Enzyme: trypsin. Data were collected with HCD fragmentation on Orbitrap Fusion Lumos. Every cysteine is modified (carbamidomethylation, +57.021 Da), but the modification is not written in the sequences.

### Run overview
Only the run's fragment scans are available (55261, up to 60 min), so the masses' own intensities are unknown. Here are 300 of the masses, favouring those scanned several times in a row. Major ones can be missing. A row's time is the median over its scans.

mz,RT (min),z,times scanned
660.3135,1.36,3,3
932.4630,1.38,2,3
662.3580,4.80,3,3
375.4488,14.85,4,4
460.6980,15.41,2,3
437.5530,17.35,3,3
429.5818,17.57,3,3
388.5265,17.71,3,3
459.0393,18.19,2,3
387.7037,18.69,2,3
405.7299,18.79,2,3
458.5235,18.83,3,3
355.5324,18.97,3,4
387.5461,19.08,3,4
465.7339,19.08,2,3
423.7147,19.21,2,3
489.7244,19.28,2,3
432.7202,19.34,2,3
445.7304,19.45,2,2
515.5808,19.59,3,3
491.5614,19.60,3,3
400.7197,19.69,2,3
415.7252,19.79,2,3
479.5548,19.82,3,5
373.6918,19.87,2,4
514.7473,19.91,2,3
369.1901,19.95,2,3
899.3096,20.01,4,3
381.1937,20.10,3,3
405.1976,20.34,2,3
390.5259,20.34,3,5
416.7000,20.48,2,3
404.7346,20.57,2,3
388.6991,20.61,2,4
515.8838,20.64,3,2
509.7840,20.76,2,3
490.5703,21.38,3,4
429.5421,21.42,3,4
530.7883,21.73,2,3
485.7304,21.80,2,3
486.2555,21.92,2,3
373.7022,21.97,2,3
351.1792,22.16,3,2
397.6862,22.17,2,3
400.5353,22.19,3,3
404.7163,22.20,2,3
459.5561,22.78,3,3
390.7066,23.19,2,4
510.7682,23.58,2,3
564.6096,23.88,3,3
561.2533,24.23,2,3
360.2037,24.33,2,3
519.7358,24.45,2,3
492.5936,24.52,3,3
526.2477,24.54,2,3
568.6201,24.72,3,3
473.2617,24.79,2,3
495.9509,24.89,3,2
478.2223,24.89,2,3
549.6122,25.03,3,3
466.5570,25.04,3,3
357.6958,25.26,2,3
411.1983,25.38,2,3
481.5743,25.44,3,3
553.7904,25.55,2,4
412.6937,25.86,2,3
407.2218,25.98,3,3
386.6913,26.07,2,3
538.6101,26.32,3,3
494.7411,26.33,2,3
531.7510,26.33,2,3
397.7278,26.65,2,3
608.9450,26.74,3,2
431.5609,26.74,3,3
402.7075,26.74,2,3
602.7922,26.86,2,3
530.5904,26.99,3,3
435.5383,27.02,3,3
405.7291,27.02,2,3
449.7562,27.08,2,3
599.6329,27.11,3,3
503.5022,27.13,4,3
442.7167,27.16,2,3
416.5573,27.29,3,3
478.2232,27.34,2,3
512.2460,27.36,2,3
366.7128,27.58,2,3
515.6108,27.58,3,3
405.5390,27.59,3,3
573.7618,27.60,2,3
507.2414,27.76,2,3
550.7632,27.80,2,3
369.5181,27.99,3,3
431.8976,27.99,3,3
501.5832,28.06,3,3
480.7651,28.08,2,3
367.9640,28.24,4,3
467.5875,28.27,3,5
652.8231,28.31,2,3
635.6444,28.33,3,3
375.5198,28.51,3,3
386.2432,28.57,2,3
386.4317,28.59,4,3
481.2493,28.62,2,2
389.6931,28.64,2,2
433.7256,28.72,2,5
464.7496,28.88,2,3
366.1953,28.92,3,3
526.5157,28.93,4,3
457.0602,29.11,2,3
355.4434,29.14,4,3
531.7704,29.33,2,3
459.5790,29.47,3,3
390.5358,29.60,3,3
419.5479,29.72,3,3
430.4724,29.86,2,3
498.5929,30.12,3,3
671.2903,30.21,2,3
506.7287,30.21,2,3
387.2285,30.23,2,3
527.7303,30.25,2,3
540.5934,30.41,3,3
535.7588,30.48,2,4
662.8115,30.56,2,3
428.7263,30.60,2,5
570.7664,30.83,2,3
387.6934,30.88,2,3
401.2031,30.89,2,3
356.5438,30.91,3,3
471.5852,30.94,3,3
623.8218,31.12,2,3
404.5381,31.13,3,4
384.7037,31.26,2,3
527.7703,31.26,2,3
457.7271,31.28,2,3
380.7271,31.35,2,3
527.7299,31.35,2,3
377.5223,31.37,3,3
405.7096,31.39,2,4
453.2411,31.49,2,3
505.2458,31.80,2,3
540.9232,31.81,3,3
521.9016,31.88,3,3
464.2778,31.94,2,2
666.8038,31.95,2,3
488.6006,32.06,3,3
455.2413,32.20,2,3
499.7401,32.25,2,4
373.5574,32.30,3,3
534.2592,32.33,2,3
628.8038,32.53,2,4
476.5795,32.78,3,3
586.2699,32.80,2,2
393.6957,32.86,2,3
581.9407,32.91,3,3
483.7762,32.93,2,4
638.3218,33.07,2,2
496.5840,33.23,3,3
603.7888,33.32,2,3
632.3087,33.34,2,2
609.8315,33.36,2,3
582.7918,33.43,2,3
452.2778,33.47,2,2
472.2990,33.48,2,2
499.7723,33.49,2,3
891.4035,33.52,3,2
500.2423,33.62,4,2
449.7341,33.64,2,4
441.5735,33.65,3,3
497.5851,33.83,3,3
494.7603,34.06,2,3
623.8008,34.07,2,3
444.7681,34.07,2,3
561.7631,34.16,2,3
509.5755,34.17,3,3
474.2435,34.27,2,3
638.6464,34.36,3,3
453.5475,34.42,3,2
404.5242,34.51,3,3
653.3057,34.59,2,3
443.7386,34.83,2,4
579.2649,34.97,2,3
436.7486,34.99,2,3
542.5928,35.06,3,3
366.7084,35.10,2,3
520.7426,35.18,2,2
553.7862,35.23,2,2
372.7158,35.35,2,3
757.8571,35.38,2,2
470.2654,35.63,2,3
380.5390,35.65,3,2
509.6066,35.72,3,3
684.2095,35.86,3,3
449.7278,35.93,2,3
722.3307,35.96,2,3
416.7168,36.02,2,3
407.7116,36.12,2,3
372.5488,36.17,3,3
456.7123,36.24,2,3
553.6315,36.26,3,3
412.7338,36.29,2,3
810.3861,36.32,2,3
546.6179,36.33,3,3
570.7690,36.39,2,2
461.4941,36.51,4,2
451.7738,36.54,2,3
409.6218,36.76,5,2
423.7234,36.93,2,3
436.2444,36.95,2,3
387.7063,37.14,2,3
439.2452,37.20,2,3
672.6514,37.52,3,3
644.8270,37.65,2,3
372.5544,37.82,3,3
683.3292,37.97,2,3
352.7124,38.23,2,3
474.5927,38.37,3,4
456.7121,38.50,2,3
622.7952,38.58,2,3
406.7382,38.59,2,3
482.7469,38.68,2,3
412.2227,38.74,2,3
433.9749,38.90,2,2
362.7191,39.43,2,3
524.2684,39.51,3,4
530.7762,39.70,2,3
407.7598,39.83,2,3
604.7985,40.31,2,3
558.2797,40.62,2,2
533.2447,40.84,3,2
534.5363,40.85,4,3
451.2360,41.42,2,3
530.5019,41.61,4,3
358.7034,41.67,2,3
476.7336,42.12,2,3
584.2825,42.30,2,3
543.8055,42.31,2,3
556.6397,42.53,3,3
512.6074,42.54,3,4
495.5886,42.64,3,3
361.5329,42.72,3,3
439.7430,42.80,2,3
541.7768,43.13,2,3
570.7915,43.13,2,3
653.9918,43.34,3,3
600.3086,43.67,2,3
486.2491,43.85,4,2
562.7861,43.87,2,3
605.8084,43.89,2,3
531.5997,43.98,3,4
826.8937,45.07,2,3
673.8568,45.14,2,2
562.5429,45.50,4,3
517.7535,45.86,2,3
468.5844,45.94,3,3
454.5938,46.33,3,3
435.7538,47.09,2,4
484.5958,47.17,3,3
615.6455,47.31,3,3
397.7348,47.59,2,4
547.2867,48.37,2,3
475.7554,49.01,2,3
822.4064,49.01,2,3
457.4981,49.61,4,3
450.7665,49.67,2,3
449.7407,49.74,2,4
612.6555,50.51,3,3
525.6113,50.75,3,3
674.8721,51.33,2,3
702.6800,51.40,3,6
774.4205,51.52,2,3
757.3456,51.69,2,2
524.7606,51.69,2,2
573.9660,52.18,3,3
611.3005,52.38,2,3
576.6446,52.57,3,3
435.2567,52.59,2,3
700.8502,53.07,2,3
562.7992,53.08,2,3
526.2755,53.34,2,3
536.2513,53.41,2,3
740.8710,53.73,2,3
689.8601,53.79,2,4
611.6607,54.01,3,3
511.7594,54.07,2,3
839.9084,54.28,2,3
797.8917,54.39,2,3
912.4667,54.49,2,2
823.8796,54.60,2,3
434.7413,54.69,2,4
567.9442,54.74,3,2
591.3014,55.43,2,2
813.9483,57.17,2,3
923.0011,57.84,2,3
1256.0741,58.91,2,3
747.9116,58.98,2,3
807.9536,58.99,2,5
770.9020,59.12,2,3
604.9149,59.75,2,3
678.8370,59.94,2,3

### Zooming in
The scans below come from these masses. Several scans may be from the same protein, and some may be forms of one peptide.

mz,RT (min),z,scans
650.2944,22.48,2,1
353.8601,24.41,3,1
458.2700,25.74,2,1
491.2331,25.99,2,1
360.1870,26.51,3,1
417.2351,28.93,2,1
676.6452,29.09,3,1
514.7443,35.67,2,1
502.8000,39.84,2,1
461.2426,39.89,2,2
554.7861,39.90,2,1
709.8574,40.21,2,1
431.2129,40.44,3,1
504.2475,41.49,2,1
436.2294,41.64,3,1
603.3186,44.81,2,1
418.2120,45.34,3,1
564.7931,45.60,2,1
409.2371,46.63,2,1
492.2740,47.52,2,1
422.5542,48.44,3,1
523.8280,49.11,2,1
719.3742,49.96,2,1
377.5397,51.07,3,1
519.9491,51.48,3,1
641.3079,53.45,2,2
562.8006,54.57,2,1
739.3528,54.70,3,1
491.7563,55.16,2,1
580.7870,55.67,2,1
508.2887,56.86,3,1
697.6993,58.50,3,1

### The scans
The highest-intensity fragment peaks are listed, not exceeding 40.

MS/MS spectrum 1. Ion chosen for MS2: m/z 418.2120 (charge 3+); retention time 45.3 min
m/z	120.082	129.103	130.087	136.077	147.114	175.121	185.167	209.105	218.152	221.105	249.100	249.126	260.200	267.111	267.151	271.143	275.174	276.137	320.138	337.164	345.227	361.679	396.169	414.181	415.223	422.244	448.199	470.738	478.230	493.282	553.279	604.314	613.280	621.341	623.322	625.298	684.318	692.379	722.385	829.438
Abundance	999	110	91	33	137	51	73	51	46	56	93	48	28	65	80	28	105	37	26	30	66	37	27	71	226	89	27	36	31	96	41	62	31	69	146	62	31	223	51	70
Likeliest peptide: FFEHAQAFGAK
Confidence: 99%
Peaks accounted for:
y1+: 147.114
y2+: 218.152
y3+: 275.174
y4+: 422.244
y5+: 493.282
y6+: 621.341
y7+: 692.379
y8+: 829.438
y8++: 415.223
y10++: 553.279
y1-H2O+: 129.103
y1-NH3+: 130.087
y6-NH3+: 604.314
y9-H2O++: 470.738
a2+: 267.151
int HA: 209.105
int EH-H2O: 249.100
int EH: 267.111
int AQA: 271.143
int AFG: 276.137
int HAQ: 337.164
int FEH-H2O: 396.169
int FEH: 414.181
imm F: 120.082

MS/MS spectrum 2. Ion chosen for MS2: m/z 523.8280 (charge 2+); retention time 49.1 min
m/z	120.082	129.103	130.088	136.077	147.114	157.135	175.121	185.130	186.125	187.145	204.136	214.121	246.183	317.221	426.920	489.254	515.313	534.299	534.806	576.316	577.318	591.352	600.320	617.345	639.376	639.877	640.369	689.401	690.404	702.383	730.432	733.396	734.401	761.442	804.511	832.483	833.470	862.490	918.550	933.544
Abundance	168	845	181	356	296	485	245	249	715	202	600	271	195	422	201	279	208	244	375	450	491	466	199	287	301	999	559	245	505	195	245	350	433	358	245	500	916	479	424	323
Likeliest peptide: KNFNLILGK
Confidence: 99%
Peaks accounted for:
y1+: 147.114
y2+: 204.136
y3+: 317.221
y7+: 804.511
y8+: 918.550
b5+: 617.345
b6+: 730.432
y1-H2O+: 129.103
y1-NH3+: 130.088
y2-H2O+: 186.125
b5-NH3+: 600.320
prec-NH3++: 515.313
int NFNL: 489.254
imm F: 120.082

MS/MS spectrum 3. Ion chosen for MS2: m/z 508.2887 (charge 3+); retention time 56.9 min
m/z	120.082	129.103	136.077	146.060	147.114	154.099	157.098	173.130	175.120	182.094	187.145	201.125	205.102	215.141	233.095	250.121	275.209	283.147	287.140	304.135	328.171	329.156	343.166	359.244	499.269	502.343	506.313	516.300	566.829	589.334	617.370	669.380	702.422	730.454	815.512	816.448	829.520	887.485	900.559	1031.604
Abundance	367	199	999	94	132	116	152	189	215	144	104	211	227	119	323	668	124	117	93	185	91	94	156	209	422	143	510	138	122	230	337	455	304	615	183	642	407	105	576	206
Likeliest peptide: NYLTMAVLDNLKK
Confidence: 90%
Peaks accounted for:
y1+: 147.114
y2+: 275.209
y4+: 502.343
y5+: 617.370
y6+: 730.454
y7+: 829.520
y8+: 900.559
y9+: 1031.604
y9++: 516.300
y10++: 566.829
y1-H2O+: 129.103
a2+: 250.121
int LT-CO: 187.145
int LT: 215.141
int TMA: 304.135
int LDN: 343.166
imm Y: 136.077

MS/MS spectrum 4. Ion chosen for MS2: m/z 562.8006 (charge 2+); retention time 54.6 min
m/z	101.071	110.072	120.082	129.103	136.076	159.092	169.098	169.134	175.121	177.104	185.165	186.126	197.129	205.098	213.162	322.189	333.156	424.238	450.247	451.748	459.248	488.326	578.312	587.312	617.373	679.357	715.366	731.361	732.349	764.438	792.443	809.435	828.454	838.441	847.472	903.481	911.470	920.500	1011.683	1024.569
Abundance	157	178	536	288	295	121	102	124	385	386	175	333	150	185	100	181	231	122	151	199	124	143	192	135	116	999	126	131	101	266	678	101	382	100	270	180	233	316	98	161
Likeliest peptide: GFQITQQFR
Confidence: 99%
Peaks accounted for:
y1+: 175.121
y2+: 322.189
y3+: 450.247
y4+: 578.312
y5+: 679.357
y6+: 792.443
y7+: 920.500
b2+: 205.098
b3+: 333.156
y7-NH3+: 903.481
y7-H2O++: 451.748
a2+: 177.104
imm Q: 101.071
imm F: 120.082

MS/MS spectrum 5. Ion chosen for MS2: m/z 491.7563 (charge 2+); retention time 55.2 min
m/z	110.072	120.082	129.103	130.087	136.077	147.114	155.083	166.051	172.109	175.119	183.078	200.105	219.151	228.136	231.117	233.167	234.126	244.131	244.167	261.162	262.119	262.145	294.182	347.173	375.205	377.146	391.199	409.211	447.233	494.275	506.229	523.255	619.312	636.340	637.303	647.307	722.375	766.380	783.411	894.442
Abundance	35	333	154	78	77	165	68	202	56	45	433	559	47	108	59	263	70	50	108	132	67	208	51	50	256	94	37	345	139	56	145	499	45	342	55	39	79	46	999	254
Likeliest peptide: AQFLNFDK
Confidence: 99%
Peaks accounted for:
y1+: 147.114
y2+: 262.145
y3+: 409.211
y4+: 523.255
y5+: 636.340
y6+: 783.411
b2+: 200.105
b3+: 347.173
y1-H2O+: 129.103
y1-NH3+: 130.087
y2-H2O+: 244.131
y3-H2O+: 391.199
y4-NH3+: 506.229
y5-NH3+: 619.312
y6-NH3+: 766.380
y7-NH3+: 894.442
y7-H2O++: 447.233
b2-NH3+: 183.078
a2+: 172.109
int LN: 228.136
int FL-CO: 233.167
int NF-CO: 234.126
int FL: 261.162
int NF: 262.119
int FLN: 375.205
int NFD: 377.146
imm F: 120.082

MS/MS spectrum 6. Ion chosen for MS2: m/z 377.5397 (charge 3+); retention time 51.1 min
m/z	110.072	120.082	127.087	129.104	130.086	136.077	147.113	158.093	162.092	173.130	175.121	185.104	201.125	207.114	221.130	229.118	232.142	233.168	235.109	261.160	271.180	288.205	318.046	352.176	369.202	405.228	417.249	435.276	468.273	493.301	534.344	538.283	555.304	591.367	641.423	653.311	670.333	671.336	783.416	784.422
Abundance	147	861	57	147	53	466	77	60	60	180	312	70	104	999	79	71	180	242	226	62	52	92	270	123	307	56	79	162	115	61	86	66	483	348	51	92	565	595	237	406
Likeliest peptide: ISFLDSVHGR
Confidence: 99%
Peaks accounted for:
y1+: 175.121
y2+: 232.142
y3+: 369.202
y3++: 185.104
y4+: 468.273
y5+: 555.304
y6+: 670.333
y7+: 783.416
b2+: 201.125
y1-NH3+: 158.093
y3-NH3+: 352.176
y5-NH3+: 538.283
y6-NH3+: 653.311
a2+: 173.130
int SF-CO: 207.114
int LD: 229.118
int FL-CO: 233.168
int SF: 235.109
int FL: 261.160
imm H: 110.072
imm F: 120.082

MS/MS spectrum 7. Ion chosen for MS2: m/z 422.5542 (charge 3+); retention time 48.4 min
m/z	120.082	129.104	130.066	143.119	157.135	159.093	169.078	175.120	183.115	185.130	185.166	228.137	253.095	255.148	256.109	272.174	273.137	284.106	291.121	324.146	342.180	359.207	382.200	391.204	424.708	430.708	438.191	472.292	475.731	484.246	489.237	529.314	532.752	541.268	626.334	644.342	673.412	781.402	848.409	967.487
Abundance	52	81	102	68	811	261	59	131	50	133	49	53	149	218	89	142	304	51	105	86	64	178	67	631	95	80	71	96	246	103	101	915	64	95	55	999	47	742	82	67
Likeliest peptide: ALNWHDGLSPR
Confidence: 99%
Peaks accounted for:
y1+: 175.120
y2+: 272.174
y3+: 359.207
y4+: 472.292
y5+: 529.314
y6+: 644.342
y7+: 781.402
y7++: 391.204
y8+: 967.487
y8++: 484.246
y9++: 541.268
b2+: 185.130
y2-NH3+: 255.148
y3-NH3+: 342.180
y4-NH3++: 228.137
y6-H2O+: 626.334
y7-H2O++: 382.200
y8-NH3++: 475.731
y9-NH3++: 532.752
a2+: 157.135
int HD: 253.095
int WH: 324.146
int NWH: 438.191
imm W: 159.093

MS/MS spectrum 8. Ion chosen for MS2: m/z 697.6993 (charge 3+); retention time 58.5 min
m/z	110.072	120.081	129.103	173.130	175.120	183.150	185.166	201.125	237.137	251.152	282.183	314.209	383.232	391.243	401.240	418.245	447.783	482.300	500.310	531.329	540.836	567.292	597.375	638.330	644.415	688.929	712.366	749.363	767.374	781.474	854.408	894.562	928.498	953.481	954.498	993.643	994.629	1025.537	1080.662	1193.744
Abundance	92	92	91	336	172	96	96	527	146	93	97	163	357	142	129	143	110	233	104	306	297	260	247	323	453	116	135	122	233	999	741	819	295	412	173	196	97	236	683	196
Likeliest peptide: VLEQNQLEAIVSEAYQTR
Confidence: 99%
Peaks accounted for:
y1+: 175.120
y4+: 567.292
y5+: 638.330
y6+: 767.374
y7+: 854.408
y8+: 953.481
b6+: 712.366
b8+: 954.498
b9+: 1025.537
y6-H2O+: 749.363
a2+: 185.166
a3+: 314.209

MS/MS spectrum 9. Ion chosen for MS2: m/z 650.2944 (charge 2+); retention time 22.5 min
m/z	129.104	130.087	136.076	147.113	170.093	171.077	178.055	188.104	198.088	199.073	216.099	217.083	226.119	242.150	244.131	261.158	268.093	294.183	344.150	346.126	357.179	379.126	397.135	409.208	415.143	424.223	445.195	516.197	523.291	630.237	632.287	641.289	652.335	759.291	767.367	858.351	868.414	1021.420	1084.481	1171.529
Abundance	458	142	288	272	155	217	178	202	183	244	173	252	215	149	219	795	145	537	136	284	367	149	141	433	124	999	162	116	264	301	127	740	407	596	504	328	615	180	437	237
Likeliest peptide: QSSETDEVYNK
Confidence: 99%
Peaks accounted for:
y1+: 147.113
y2+: 261.158
y3+: 424.223
y4+: 523.291
y5+: 652.335
y6+: 767.367
y7+: 868.414
y9+: 1084.481
y10+: 1171.529
b2+: 216.099
y1-H2O+: 129.104
y1-NH3+: 130.087
y2-NH3+: 244.131
b2-H2O+: 198.088
b2-NH3+: 199.073
b4-NH3+: 415.143
b5-NH3+: 516.197
b6-H2O+: 630.237
b7-H2O+: 759.291
b8-H2O+: 858.351
b9-H2O+: 1021.420
a2+: 188.104
prec-H2O++: 641.289
int SE: 217.083
int DEV: 344.150
int ETD: 346.126
int TDEV: 445.195
imm Y: 136.076

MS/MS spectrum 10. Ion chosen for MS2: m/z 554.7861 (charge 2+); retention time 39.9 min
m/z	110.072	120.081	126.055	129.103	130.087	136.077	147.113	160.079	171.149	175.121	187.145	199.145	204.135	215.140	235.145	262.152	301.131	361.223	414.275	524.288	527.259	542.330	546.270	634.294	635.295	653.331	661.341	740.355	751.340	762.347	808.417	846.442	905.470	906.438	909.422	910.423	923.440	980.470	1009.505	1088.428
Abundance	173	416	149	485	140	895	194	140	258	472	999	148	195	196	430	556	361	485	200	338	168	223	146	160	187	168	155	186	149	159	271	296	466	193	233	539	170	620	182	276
Likeliest peptide: KGN(+0.98)FWVNSR
Confidence: 99%
Peaks accounted for:
y1+: 175.121
y2+: 262.152
y5+: 661.341
y6+: 808.417
y7+: 923.440
y8+: 980.470
b5+: 634.294
prec-NH3++: 546.270
imm F: 120.081

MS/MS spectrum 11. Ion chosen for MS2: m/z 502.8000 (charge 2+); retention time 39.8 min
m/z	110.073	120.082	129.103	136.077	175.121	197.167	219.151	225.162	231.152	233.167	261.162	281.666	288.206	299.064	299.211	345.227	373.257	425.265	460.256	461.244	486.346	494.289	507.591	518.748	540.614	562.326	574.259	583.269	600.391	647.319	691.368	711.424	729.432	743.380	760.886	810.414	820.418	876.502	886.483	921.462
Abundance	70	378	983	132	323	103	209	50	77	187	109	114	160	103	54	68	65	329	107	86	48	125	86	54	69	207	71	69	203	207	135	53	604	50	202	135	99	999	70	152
Likeliest peptide: KFENIVVR
Confidence: 99%
Peaks accounted for:
y1+: 175.121
y3+: 373.257
y4+: 486.346
y5+: 600.391
y6+: 729.432
y7+: 876.502
y6-H2O+: 711.424
prec-NH3++: 494.289
imm F: 120.082

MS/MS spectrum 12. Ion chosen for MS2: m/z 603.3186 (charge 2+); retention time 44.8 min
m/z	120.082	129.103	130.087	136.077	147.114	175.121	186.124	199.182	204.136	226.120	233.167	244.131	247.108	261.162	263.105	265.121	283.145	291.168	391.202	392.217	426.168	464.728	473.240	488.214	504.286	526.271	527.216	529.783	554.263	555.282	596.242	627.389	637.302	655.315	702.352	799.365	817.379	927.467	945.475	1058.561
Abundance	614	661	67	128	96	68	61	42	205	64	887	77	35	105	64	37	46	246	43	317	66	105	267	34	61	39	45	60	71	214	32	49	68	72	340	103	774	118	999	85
Likeliest peptide: FIKDFYTSGK
Confidence: 99%
Peaks accounted for:
y1+: 147.114
y2+: 204.136
y3+: 291.168
y4+: 392.217
y5+: 555.282
y6+: 702.352
y7+: 817.379
y8+: 945.475
y8++: 473.240
y9+: 1058.561
y9++: 529.783
b2+: 261.162
b4+: 504.286
y1-H2O+: 129.103
y1-NH3+: 130.087
y2-H2O+: 186.124
y7-H2O+: 799.365
y8-H2O+: 927.467
y8-NH3++: 464.728
a2+: 233.167
int KD: 244.131
int YT-H2O: 247.108
int DF: 263.105
int YT: 265.121
int KDF: 391.202
int DFY: 426.168
int DFYT: 527.216
int KDFY: 554.263
imm F: 120.082
imm Y: 136.077

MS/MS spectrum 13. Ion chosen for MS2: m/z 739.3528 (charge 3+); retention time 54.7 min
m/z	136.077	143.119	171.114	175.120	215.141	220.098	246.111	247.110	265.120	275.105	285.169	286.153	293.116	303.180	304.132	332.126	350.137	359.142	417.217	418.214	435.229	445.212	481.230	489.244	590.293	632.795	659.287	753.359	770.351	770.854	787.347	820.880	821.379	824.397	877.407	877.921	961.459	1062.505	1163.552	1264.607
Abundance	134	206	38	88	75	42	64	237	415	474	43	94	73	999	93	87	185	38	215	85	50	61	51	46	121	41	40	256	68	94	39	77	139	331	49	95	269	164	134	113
Likeliest peptide: EYGILTGSMTTTHAYTADQR
Confidence: 99%
Peaks accounted for:
y1+: 175.120
y2+: 303.180
y4+: 489.244
y5+: 590.293
y6+: 753.359
y7+: 824.397
y8+: 961.459
y8++: 481.230
y9+: 1062.505
y10+: 1163.552
y11+: 1264.607
y14++: 770.351
y15++: 820.880
b2+: 293.116
b3+: 350.137
y2-H2O+: 285.169
y2-NH3+: 286.153
b2-H2O+: 275.105
b3-H2O+: 332.126
b4-H2O+: 445.212
a2+: 265.120
int GI-CO: 143.119
int GI: 171.114
int LT: 215.141
int TGS: 246.111
imm Y: 136.077
y14++ 13C: 770.854
y15++ 13C: 821.379

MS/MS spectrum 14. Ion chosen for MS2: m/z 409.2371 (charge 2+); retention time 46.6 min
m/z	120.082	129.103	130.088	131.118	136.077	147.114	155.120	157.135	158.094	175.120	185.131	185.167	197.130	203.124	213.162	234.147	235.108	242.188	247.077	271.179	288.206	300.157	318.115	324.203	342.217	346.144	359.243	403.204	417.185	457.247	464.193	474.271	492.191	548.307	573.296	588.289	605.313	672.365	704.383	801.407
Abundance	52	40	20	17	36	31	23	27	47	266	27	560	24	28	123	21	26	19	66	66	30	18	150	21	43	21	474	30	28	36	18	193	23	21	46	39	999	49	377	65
Likeliest peptide: IVMDAIR
Confidence: 99%
Peaks accounted for:
y1+: 175.120
y2+: 288.206
y3+: 359.243
y4+: 474.271
y5+: 605.313
y6+: 704.383
b2+: 213.162
y1-NH3+: 158.094
y2-NH3+: 271.179
y3-NH3+: 342.217
y4-NH3+: 457.247
y5-NH3+: 588.289
a2+: 185.167
int AI-CO: 157.135
int AI: 185.131
int MD: 247.077
int DAI: 300.157
int MDA: 318.115
int VMD: 346.144
int VMDA: 417.185

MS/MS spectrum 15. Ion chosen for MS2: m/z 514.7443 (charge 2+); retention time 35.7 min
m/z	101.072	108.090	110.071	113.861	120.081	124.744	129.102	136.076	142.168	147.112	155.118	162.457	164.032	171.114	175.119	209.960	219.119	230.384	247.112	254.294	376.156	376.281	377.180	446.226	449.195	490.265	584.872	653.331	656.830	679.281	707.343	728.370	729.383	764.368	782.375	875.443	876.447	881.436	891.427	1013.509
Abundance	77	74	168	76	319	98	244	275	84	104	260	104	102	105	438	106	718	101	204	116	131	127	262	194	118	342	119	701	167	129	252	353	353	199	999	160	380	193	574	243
Likeliest peptide: M(+15.99)VEYISDR
Confidence: 99%
Peaks accounted for:
y1+: 175.119
y3+: 377.180
y4+: 490.265
y5+: 653.331
y6+: 782.375
y7+: 881.436
b2+: 247.112
b3+: 376.156
y6-H2O+: 764.368
a2+: 219.119
imm Y: 136.076

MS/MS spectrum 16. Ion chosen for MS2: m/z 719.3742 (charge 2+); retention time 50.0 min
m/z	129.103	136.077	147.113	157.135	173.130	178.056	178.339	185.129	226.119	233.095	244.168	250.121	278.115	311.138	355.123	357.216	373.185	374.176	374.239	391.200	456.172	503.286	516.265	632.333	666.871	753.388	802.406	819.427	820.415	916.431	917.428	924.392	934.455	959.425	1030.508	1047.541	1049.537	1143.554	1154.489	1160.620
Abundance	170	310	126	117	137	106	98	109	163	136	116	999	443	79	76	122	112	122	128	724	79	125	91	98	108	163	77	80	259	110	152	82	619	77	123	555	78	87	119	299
Likeliest peptide: NYLLNTSEEQVK
Confidence: 99%
Peaks accounted for:
y1+: 147.113
y3+: 374.239
y4+: 503.286
y5+: 632.333
y7+: 820.415
y8+: 934.455
y9+: 1047.541
y10+: 1160.620
b2+: 278.115
b3+: 391.200
y1-H2O+: 129.103
y3-NH3+: 357.216
y7-H2O+: 802.406
y8-H2O+: 916.431
y9-NH3+: 1030.508
b3-H2O+: 373.185
b3-NH3+: 374.176
a2+: 250.121
imm Y: 136.077

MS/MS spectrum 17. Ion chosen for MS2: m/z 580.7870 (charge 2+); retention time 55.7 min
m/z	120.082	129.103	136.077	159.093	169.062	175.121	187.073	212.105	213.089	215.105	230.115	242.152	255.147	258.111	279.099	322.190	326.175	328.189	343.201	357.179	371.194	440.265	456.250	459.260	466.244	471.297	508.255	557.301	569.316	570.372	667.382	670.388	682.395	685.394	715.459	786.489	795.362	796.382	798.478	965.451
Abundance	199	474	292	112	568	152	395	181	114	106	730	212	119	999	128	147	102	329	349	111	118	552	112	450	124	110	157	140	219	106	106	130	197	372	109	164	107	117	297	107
Likeliest peptide: YDFYIPSQK
Confidence: 90%
Peaks accounted for:
y4+: 459.260
b2+: 279.099
y1-H2O+: 129.103
imm F: 120.082
imm Y: 136.077

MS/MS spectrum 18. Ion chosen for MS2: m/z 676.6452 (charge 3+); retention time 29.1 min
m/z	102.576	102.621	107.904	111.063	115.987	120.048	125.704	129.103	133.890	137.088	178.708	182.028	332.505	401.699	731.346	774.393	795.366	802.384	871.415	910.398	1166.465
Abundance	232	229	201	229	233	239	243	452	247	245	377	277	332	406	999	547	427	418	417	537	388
Likeliest peptide: FRPDTNASTQDQENYNK
Confidence: 90%
Peaks accounted for:
y6+: 795.366
y7+: 910.398
b6+: 731.346
b7+: 802.384
b7++: 401.699
y1-H2O+: 129.103
b8-H2O+: 871.415
a7+: 774.393

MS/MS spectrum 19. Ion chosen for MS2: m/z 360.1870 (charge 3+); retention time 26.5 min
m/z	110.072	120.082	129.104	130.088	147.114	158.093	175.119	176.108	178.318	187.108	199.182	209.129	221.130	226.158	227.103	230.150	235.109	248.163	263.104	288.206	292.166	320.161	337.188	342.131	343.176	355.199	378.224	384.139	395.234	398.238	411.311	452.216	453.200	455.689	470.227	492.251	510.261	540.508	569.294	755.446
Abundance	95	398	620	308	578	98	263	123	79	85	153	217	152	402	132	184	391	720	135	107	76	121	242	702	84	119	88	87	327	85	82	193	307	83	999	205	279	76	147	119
Likeliest peptide: KPEDVDFTK
Confidence: 99%
Peaks accounted for:
y1+: 147.114
y2+: 248.163
y3+: 395.234
y4+: 510.261
b2+: 226.158
b3+: 355.199
b4+: 470.227
b5+: 569.294
y1-H2O+: 129.104
y1-NH3+: 130.088
y2-H2O+: 230.150
y4-H2O+: 492.251
b2-NH3+: 209.129
b3-H2O+: 337.188
b4-H2O+: 452.216
b4-NH3+: 453.200
b4-NH3++: 227.103
int DF-CO: 235.109
int DF: 263.104
int PED: 342.131
imm F: 120.082

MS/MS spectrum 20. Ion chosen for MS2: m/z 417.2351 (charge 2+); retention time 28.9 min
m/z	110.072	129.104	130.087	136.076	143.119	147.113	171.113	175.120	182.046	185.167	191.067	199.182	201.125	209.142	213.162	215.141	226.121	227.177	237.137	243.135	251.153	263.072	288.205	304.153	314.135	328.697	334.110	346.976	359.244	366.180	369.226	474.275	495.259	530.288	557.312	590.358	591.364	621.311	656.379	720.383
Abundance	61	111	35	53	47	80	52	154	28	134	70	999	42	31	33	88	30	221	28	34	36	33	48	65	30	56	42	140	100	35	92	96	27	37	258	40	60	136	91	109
Relative to scan 14, this peptide measures about 16.00 Da heavier. Recurring here: that scan's b2+, y1+, y2+, y3+ and y4+. Moved by the same mass: that scan's y5+ to 621.311, y6+ to 720.383.
Likeliest peptide: IVM(+15.99)DAIR
Confidence: 99%
Peaks accounted for:
y1+: 175.120
y2+: 288.205
y3+: 359.244
y4+: 474.275
y5+: 621.311
y6+: 720.383
b2+: 213.162
y5-CH4SO+: 557.312
y6-CH4SO+: 656.379
a2+: 185.167
int M(+15.99)DA: 334.110

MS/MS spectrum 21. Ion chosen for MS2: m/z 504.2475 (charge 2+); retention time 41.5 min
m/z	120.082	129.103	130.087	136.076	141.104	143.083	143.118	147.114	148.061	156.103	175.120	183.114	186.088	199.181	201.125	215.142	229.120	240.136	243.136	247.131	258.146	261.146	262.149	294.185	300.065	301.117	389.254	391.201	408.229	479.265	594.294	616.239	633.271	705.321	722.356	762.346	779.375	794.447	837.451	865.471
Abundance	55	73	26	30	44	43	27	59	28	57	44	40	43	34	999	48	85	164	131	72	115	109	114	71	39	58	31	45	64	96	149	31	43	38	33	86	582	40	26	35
Likeliest peptide: DIGQDANFK
Confidence: 99%
Peaks accounted for:
y1+: 147.114
y2+: 294.185
y3+: 408.229
y4+: 479.265
y4++: 240.136
y5+: 594.294
y6+: 722.356
y7+: 779.375
b2+: 229.120
y1-H2O+: 129.103
y1-NH3+: 130.087
y3-NH3+: 391.201
y6-NH3+: 705.321
y7-NH3+: 762.346
a2+: 201.125
a3+: 258.146
int GQ: 186.088
int GQD: 301.117
imm F: 120.082

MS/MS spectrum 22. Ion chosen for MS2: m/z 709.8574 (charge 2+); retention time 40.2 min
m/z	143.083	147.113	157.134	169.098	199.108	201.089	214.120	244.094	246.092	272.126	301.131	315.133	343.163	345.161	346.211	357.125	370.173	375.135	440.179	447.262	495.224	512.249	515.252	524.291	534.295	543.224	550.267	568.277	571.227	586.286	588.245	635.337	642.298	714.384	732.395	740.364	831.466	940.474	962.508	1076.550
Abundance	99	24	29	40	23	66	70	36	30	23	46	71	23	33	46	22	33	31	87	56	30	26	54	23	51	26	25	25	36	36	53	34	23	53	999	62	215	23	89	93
Likeliest peptide: AAAQ(+0.98)NMVPTSTGAAK
Confidence: 99%
Peaks accounted for:
y1+: 147.113
y4+: 346.211
y5+: 447.262
y6+: 534.295
y7+: 635.337
y8+: 732.395
y9+: 831.466
y10+: 962.508
y11+: 1076.550
b2+: 143.083
b3+: 214.120
b4+: 343.163
b6+: 588.245
y8-H2O+: 714.384
b5-NH3+: 440.179
b6-NH3+: 571.227
int PT: 199.108
int AQ(+0.98): 201.089
int Q(+0.98)N: 244.094
int NM: 246.092
int AAQ(+0.98): 272.126
int AQ(+0.98)N: 315.133
int NMV: 345.161
int Q(+0.98)NM: 375.135
int PTSTGA: 515.252

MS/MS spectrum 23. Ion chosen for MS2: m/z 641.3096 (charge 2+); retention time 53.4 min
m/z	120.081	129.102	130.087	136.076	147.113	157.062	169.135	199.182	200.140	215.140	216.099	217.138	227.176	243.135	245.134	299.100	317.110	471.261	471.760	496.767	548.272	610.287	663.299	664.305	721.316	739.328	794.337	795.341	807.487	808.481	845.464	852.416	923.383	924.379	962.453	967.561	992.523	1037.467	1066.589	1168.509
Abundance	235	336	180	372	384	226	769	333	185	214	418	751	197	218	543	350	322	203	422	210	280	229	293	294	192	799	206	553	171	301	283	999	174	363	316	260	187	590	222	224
Likeliest peptide: N(+0.98)SNLLENDAYK
Confidence: 75%
Other possibilities: NSN(+0.98)LLENDAYK, probability 20%
Peaks accounted for (first sequence):
y1+: 147.113
y5+: 610.287
y6+: 739.328
y7+: 852.416
b3+: 317.110
y1-H2O+: 129.102
y1-NH3+: 130.087
y6-H2O+: 721.316
b3-H2O+: 299.100
imm Y: 136.076

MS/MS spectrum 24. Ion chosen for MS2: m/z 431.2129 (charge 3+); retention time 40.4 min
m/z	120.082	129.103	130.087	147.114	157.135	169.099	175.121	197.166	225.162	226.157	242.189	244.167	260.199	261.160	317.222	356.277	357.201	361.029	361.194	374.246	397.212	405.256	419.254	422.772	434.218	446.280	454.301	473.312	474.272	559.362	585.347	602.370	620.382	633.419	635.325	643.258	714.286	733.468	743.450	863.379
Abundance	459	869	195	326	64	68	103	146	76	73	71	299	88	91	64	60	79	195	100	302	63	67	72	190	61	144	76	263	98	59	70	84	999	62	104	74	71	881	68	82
Likeliest peptide: FPALDDEDKNK
Confidence: 90%
Peaks accounted for:
y1+: 147.114
y2+: 261.160
y7+: 863.379
y1-H2O+: 129.103
y1-NH3+: 130.087
imm F: 120.082

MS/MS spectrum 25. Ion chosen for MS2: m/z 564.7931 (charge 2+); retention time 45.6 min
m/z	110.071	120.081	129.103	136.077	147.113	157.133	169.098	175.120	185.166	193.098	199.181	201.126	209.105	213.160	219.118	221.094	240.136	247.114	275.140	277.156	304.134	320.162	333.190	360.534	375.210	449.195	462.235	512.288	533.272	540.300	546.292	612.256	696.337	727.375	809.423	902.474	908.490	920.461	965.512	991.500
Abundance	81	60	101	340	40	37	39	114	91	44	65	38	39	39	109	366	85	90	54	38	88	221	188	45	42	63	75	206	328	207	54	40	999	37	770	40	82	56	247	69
Likeliest peptide: YGVIYAEGTR
Confidence: 99%
Peaks accounted for:
y1+: 175.120
y3+: 333.190
y4+: 462.235
y5+: 533.272
y6+: 696.337
y7+: 809.423
y8+: 908.490
y9+: 965.512
b2+: 221.094
b3+: 320.162
a2+: 193.098
int VI-CO: 185.166
int VI: 213.160
int IY: 277.156
imm Y: 136.077

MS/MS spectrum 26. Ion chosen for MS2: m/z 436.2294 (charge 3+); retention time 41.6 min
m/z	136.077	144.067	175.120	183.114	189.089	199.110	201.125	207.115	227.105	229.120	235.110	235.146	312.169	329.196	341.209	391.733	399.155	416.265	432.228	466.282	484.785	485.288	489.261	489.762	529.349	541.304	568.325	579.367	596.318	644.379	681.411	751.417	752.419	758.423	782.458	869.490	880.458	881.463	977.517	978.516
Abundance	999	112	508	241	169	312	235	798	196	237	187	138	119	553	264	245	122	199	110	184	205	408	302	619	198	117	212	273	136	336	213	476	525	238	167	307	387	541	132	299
Likeliest peptide: IDTPEGDIYKR
Confidence: 99%
Peaks accounted for:
y1+: 175.120
y3+: 466.282
y4+: 579.367
y6+: 751.417
y7+: 880.458
y8+: 977.517
y8++: 489.261
b2+: 229.120
a2+: 201.125
int PEGD: 399.155
imm Y: 136.077
Probable second peptide in the scan: LNDLIQR (2+, m/z 436.26): y3+ 416.265, y4+ 529.349, y5+ 644.379, y6+ 758.423

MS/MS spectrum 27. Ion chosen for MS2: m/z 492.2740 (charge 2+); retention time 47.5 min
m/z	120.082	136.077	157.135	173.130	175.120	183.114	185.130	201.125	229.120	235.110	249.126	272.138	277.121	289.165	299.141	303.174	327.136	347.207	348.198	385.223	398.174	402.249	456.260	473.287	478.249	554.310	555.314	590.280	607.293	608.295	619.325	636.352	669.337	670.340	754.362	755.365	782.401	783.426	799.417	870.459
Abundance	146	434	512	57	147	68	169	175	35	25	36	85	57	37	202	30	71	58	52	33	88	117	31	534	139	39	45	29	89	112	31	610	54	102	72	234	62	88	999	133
Likeliest peptide: AIYYAINR
Confidence: 99%
Peaks accounted for:
y1+: 175.120
y2+: 289.165
y3+: 402.249
y4+: 473.287
y5+: 636.352
y6+: 799.417
b2+: 185.130
b3+: 348.198
y2-NH3+: 272.138
y3-NH3+: 385.223
y4-NH3+: 456.260
y5-NH3+: 619.325
a2+: 157.135
int YA: 235.110
int YY-CO: 299.141
int YY: 327.136
int YYA: 398.174
imm Y: 136.077

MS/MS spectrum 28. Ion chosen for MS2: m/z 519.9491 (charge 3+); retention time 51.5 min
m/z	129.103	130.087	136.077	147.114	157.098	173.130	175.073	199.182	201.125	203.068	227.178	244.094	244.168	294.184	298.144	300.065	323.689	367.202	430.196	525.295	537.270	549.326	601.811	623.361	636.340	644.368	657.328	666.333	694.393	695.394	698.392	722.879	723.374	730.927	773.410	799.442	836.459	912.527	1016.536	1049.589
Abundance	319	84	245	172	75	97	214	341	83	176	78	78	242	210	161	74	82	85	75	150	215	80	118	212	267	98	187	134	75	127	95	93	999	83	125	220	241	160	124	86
Likeliest peptide: IIEWN(+0.98)KEAVETPK
Confidence: 99%
Peaks accounted for:
y1+: 147.114
y2+: 244.168
y6+: 644.368
y7+: 773.410
y9+: 1016.536
y10++: 601.811
y11++: 666.333
y12++: 722.879
b2+: 227.178
b5+: 657.328
y1-H2O+: 129.103
y1-NH3+: 130.087
a2+: 199.182

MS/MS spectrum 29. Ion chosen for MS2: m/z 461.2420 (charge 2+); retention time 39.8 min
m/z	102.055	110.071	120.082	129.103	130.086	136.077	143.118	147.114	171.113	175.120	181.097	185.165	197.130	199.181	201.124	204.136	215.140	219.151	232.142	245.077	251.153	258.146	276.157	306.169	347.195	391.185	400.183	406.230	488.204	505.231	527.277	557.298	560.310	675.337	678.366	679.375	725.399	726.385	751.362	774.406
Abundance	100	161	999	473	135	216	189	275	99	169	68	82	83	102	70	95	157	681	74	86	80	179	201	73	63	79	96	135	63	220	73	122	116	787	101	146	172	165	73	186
Likeliest peptide: FVGINDEK
Confidence: 99%
Peaks accounted for:
y1+: 147.114
y2+: 276.157
y3+: 391.185
y4+: 505.231
y6+: 675.337
y7+: 774.406
y1-H2O+: 129.103
y1-NH3+: 130.086
y2-H2O+: 258.146
y4-NH3+: 488.204
a2+: 219.151
int GI-CO: 143.118
int GI: 171.113
int DE: 245.077
int GIND: 400.183
imm E: 102.055
imm F: 120.082

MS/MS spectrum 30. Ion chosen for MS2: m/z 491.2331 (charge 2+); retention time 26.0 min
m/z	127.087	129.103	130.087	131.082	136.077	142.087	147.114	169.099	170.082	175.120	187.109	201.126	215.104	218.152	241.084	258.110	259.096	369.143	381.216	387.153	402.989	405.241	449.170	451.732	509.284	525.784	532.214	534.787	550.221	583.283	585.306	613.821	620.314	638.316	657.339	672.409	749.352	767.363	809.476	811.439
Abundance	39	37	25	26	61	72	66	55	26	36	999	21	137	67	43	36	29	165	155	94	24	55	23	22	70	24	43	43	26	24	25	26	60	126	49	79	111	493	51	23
Likeliest peptide: DVEEQYAK
Confidence: 99%
Peaks accounted for:
y1+: 147.114
y2+: 218.152
y3+: 381.216
y5+: 638.316
y6+: 767.363
b2+: 215.104
y1-H2O+: 129.103
y1-NH3+: 130.087
y2-NH3+: 201.126
y6-H2O+: 749.352
a2+: 187.109
int EE-H2O: 241.084
int EQ: 258.110
int EE: 259.096
int EEQ-H2O: 369.143
int EEQ: 387.153
int EEQY: 550.221
imm Y: 136.077

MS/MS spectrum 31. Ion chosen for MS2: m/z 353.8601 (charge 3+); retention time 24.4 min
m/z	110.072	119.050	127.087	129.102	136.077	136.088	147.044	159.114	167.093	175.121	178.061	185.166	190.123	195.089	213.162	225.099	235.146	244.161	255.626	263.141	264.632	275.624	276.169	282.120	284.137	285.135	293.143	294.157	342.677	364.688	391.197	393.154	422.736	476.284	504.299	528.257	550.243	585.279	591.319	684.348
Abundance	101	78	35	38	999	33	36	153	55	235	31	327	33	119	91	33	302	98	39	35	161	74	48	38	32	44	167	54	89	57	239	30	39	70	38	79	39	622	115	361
Likeliest peptide: YVIVGHSER
Confidence: 99%
Peaks accounted for:
y1+: 175.121
y3+: 391.197
y4+: 528.257
y4++: 264.632
y5+: 585.279
y5++: 293.143
y6+: 684.348
y6++: 342.677
b2+: 263.141
y4-H2O++: 255.626
y5-H2O++: 284.137
a2+: 235.146
int GH-CO: 167.093
int VI-CO: 185.166
int GH: 195.089
int VI: 213.162
int HS: 225.099
int GHS: 282.120
int VGH: 294.157
imm H: 110.072
imm Y: 136.077

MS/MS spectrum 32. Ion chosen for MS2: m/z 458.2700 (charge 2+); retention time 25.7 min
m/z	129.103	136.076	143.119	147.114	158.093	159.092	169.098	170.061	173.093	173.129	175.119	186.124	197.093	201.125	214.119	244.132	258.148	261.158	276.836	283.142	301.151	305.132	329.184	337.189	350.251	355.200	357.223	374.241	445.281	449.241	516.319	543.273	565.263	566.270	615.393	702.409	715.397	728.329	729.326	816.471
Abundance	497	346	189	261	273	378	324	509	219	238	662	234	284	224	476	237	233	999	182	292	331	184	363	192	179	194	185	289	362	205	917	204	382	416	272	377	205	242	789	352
Likeliest peptide: VNSVAAINK
Confidence: 99%
Peaks accounted for:
y1+: 147.114
y2+: 261.158
y3+: 374.241
y4+: 445.281
y5+: 516.319
y6+: 615.393
y7+: 702.409
y8+: 816.471
b2+: 214.119
b3+: 301.151
y1-H2O+: 129.103
y2-NH3+: 244.132
b2-NH3+: 197.093
b3-H2O+: 283.142
a2+: 186.124
int SVA: 258.148
int SVAA: 329.184

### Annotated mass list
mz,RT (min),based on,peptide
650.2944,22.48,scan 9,QSSETDEVYNK
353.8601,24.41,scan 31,YVIVGHSER
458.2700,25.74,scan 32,VNSVAAINK
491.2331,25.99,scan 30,DVEEQYAK
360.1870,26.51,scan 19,KPEDVDFTK
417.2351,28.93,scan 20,IVM(+15.99)DAIR
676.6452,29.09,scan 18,FRPDTNASTQDQENYNK
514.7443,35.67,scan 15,M(+15.99)VEYISDR
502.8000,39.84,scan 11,KFENIVVR
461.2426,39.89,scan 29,FVGINDEK
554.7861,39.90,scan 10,KGN(+0.98)FWVNSR
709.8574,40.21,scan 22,AAAQ(+0.98)NMVPTSTGAAK
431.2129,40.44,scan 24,FPALDDEDKNK
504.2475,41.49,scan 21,DIGQDANFK
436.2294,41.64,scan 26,IDTPEGDIYKR
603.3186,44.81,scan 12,FIKDFYTSGK
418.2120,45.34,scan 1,FFEHAQAFGAK
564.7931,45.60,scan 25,YGVIYAEGTR
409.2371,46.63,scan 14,IVMDAIR
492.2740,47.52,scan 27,AIYYAINR
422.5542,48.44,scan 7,ALNWHDGLSPR
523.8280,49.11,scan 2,KNFNLILGK
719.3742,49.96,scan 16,NYLLNTSEEQVK
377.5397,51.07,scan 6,ISFLDSVHGR
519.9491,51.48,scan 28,IIEWN(+0.98)KEAVETPK
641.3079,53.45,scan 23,N(+0.98)SNLLENDAYK (site uncertain)
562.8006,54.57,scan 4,GFQITQQFR
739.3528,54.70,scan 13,EYGILTGSMTTTHAYTADQR
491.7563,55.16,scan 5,AQFLNFDK
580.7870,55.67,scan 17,YDFYIPSQK
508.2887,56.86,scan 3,NYLTMAVLDNLKK
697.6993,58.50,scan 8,VLEQNQLEAIVSEAYQTR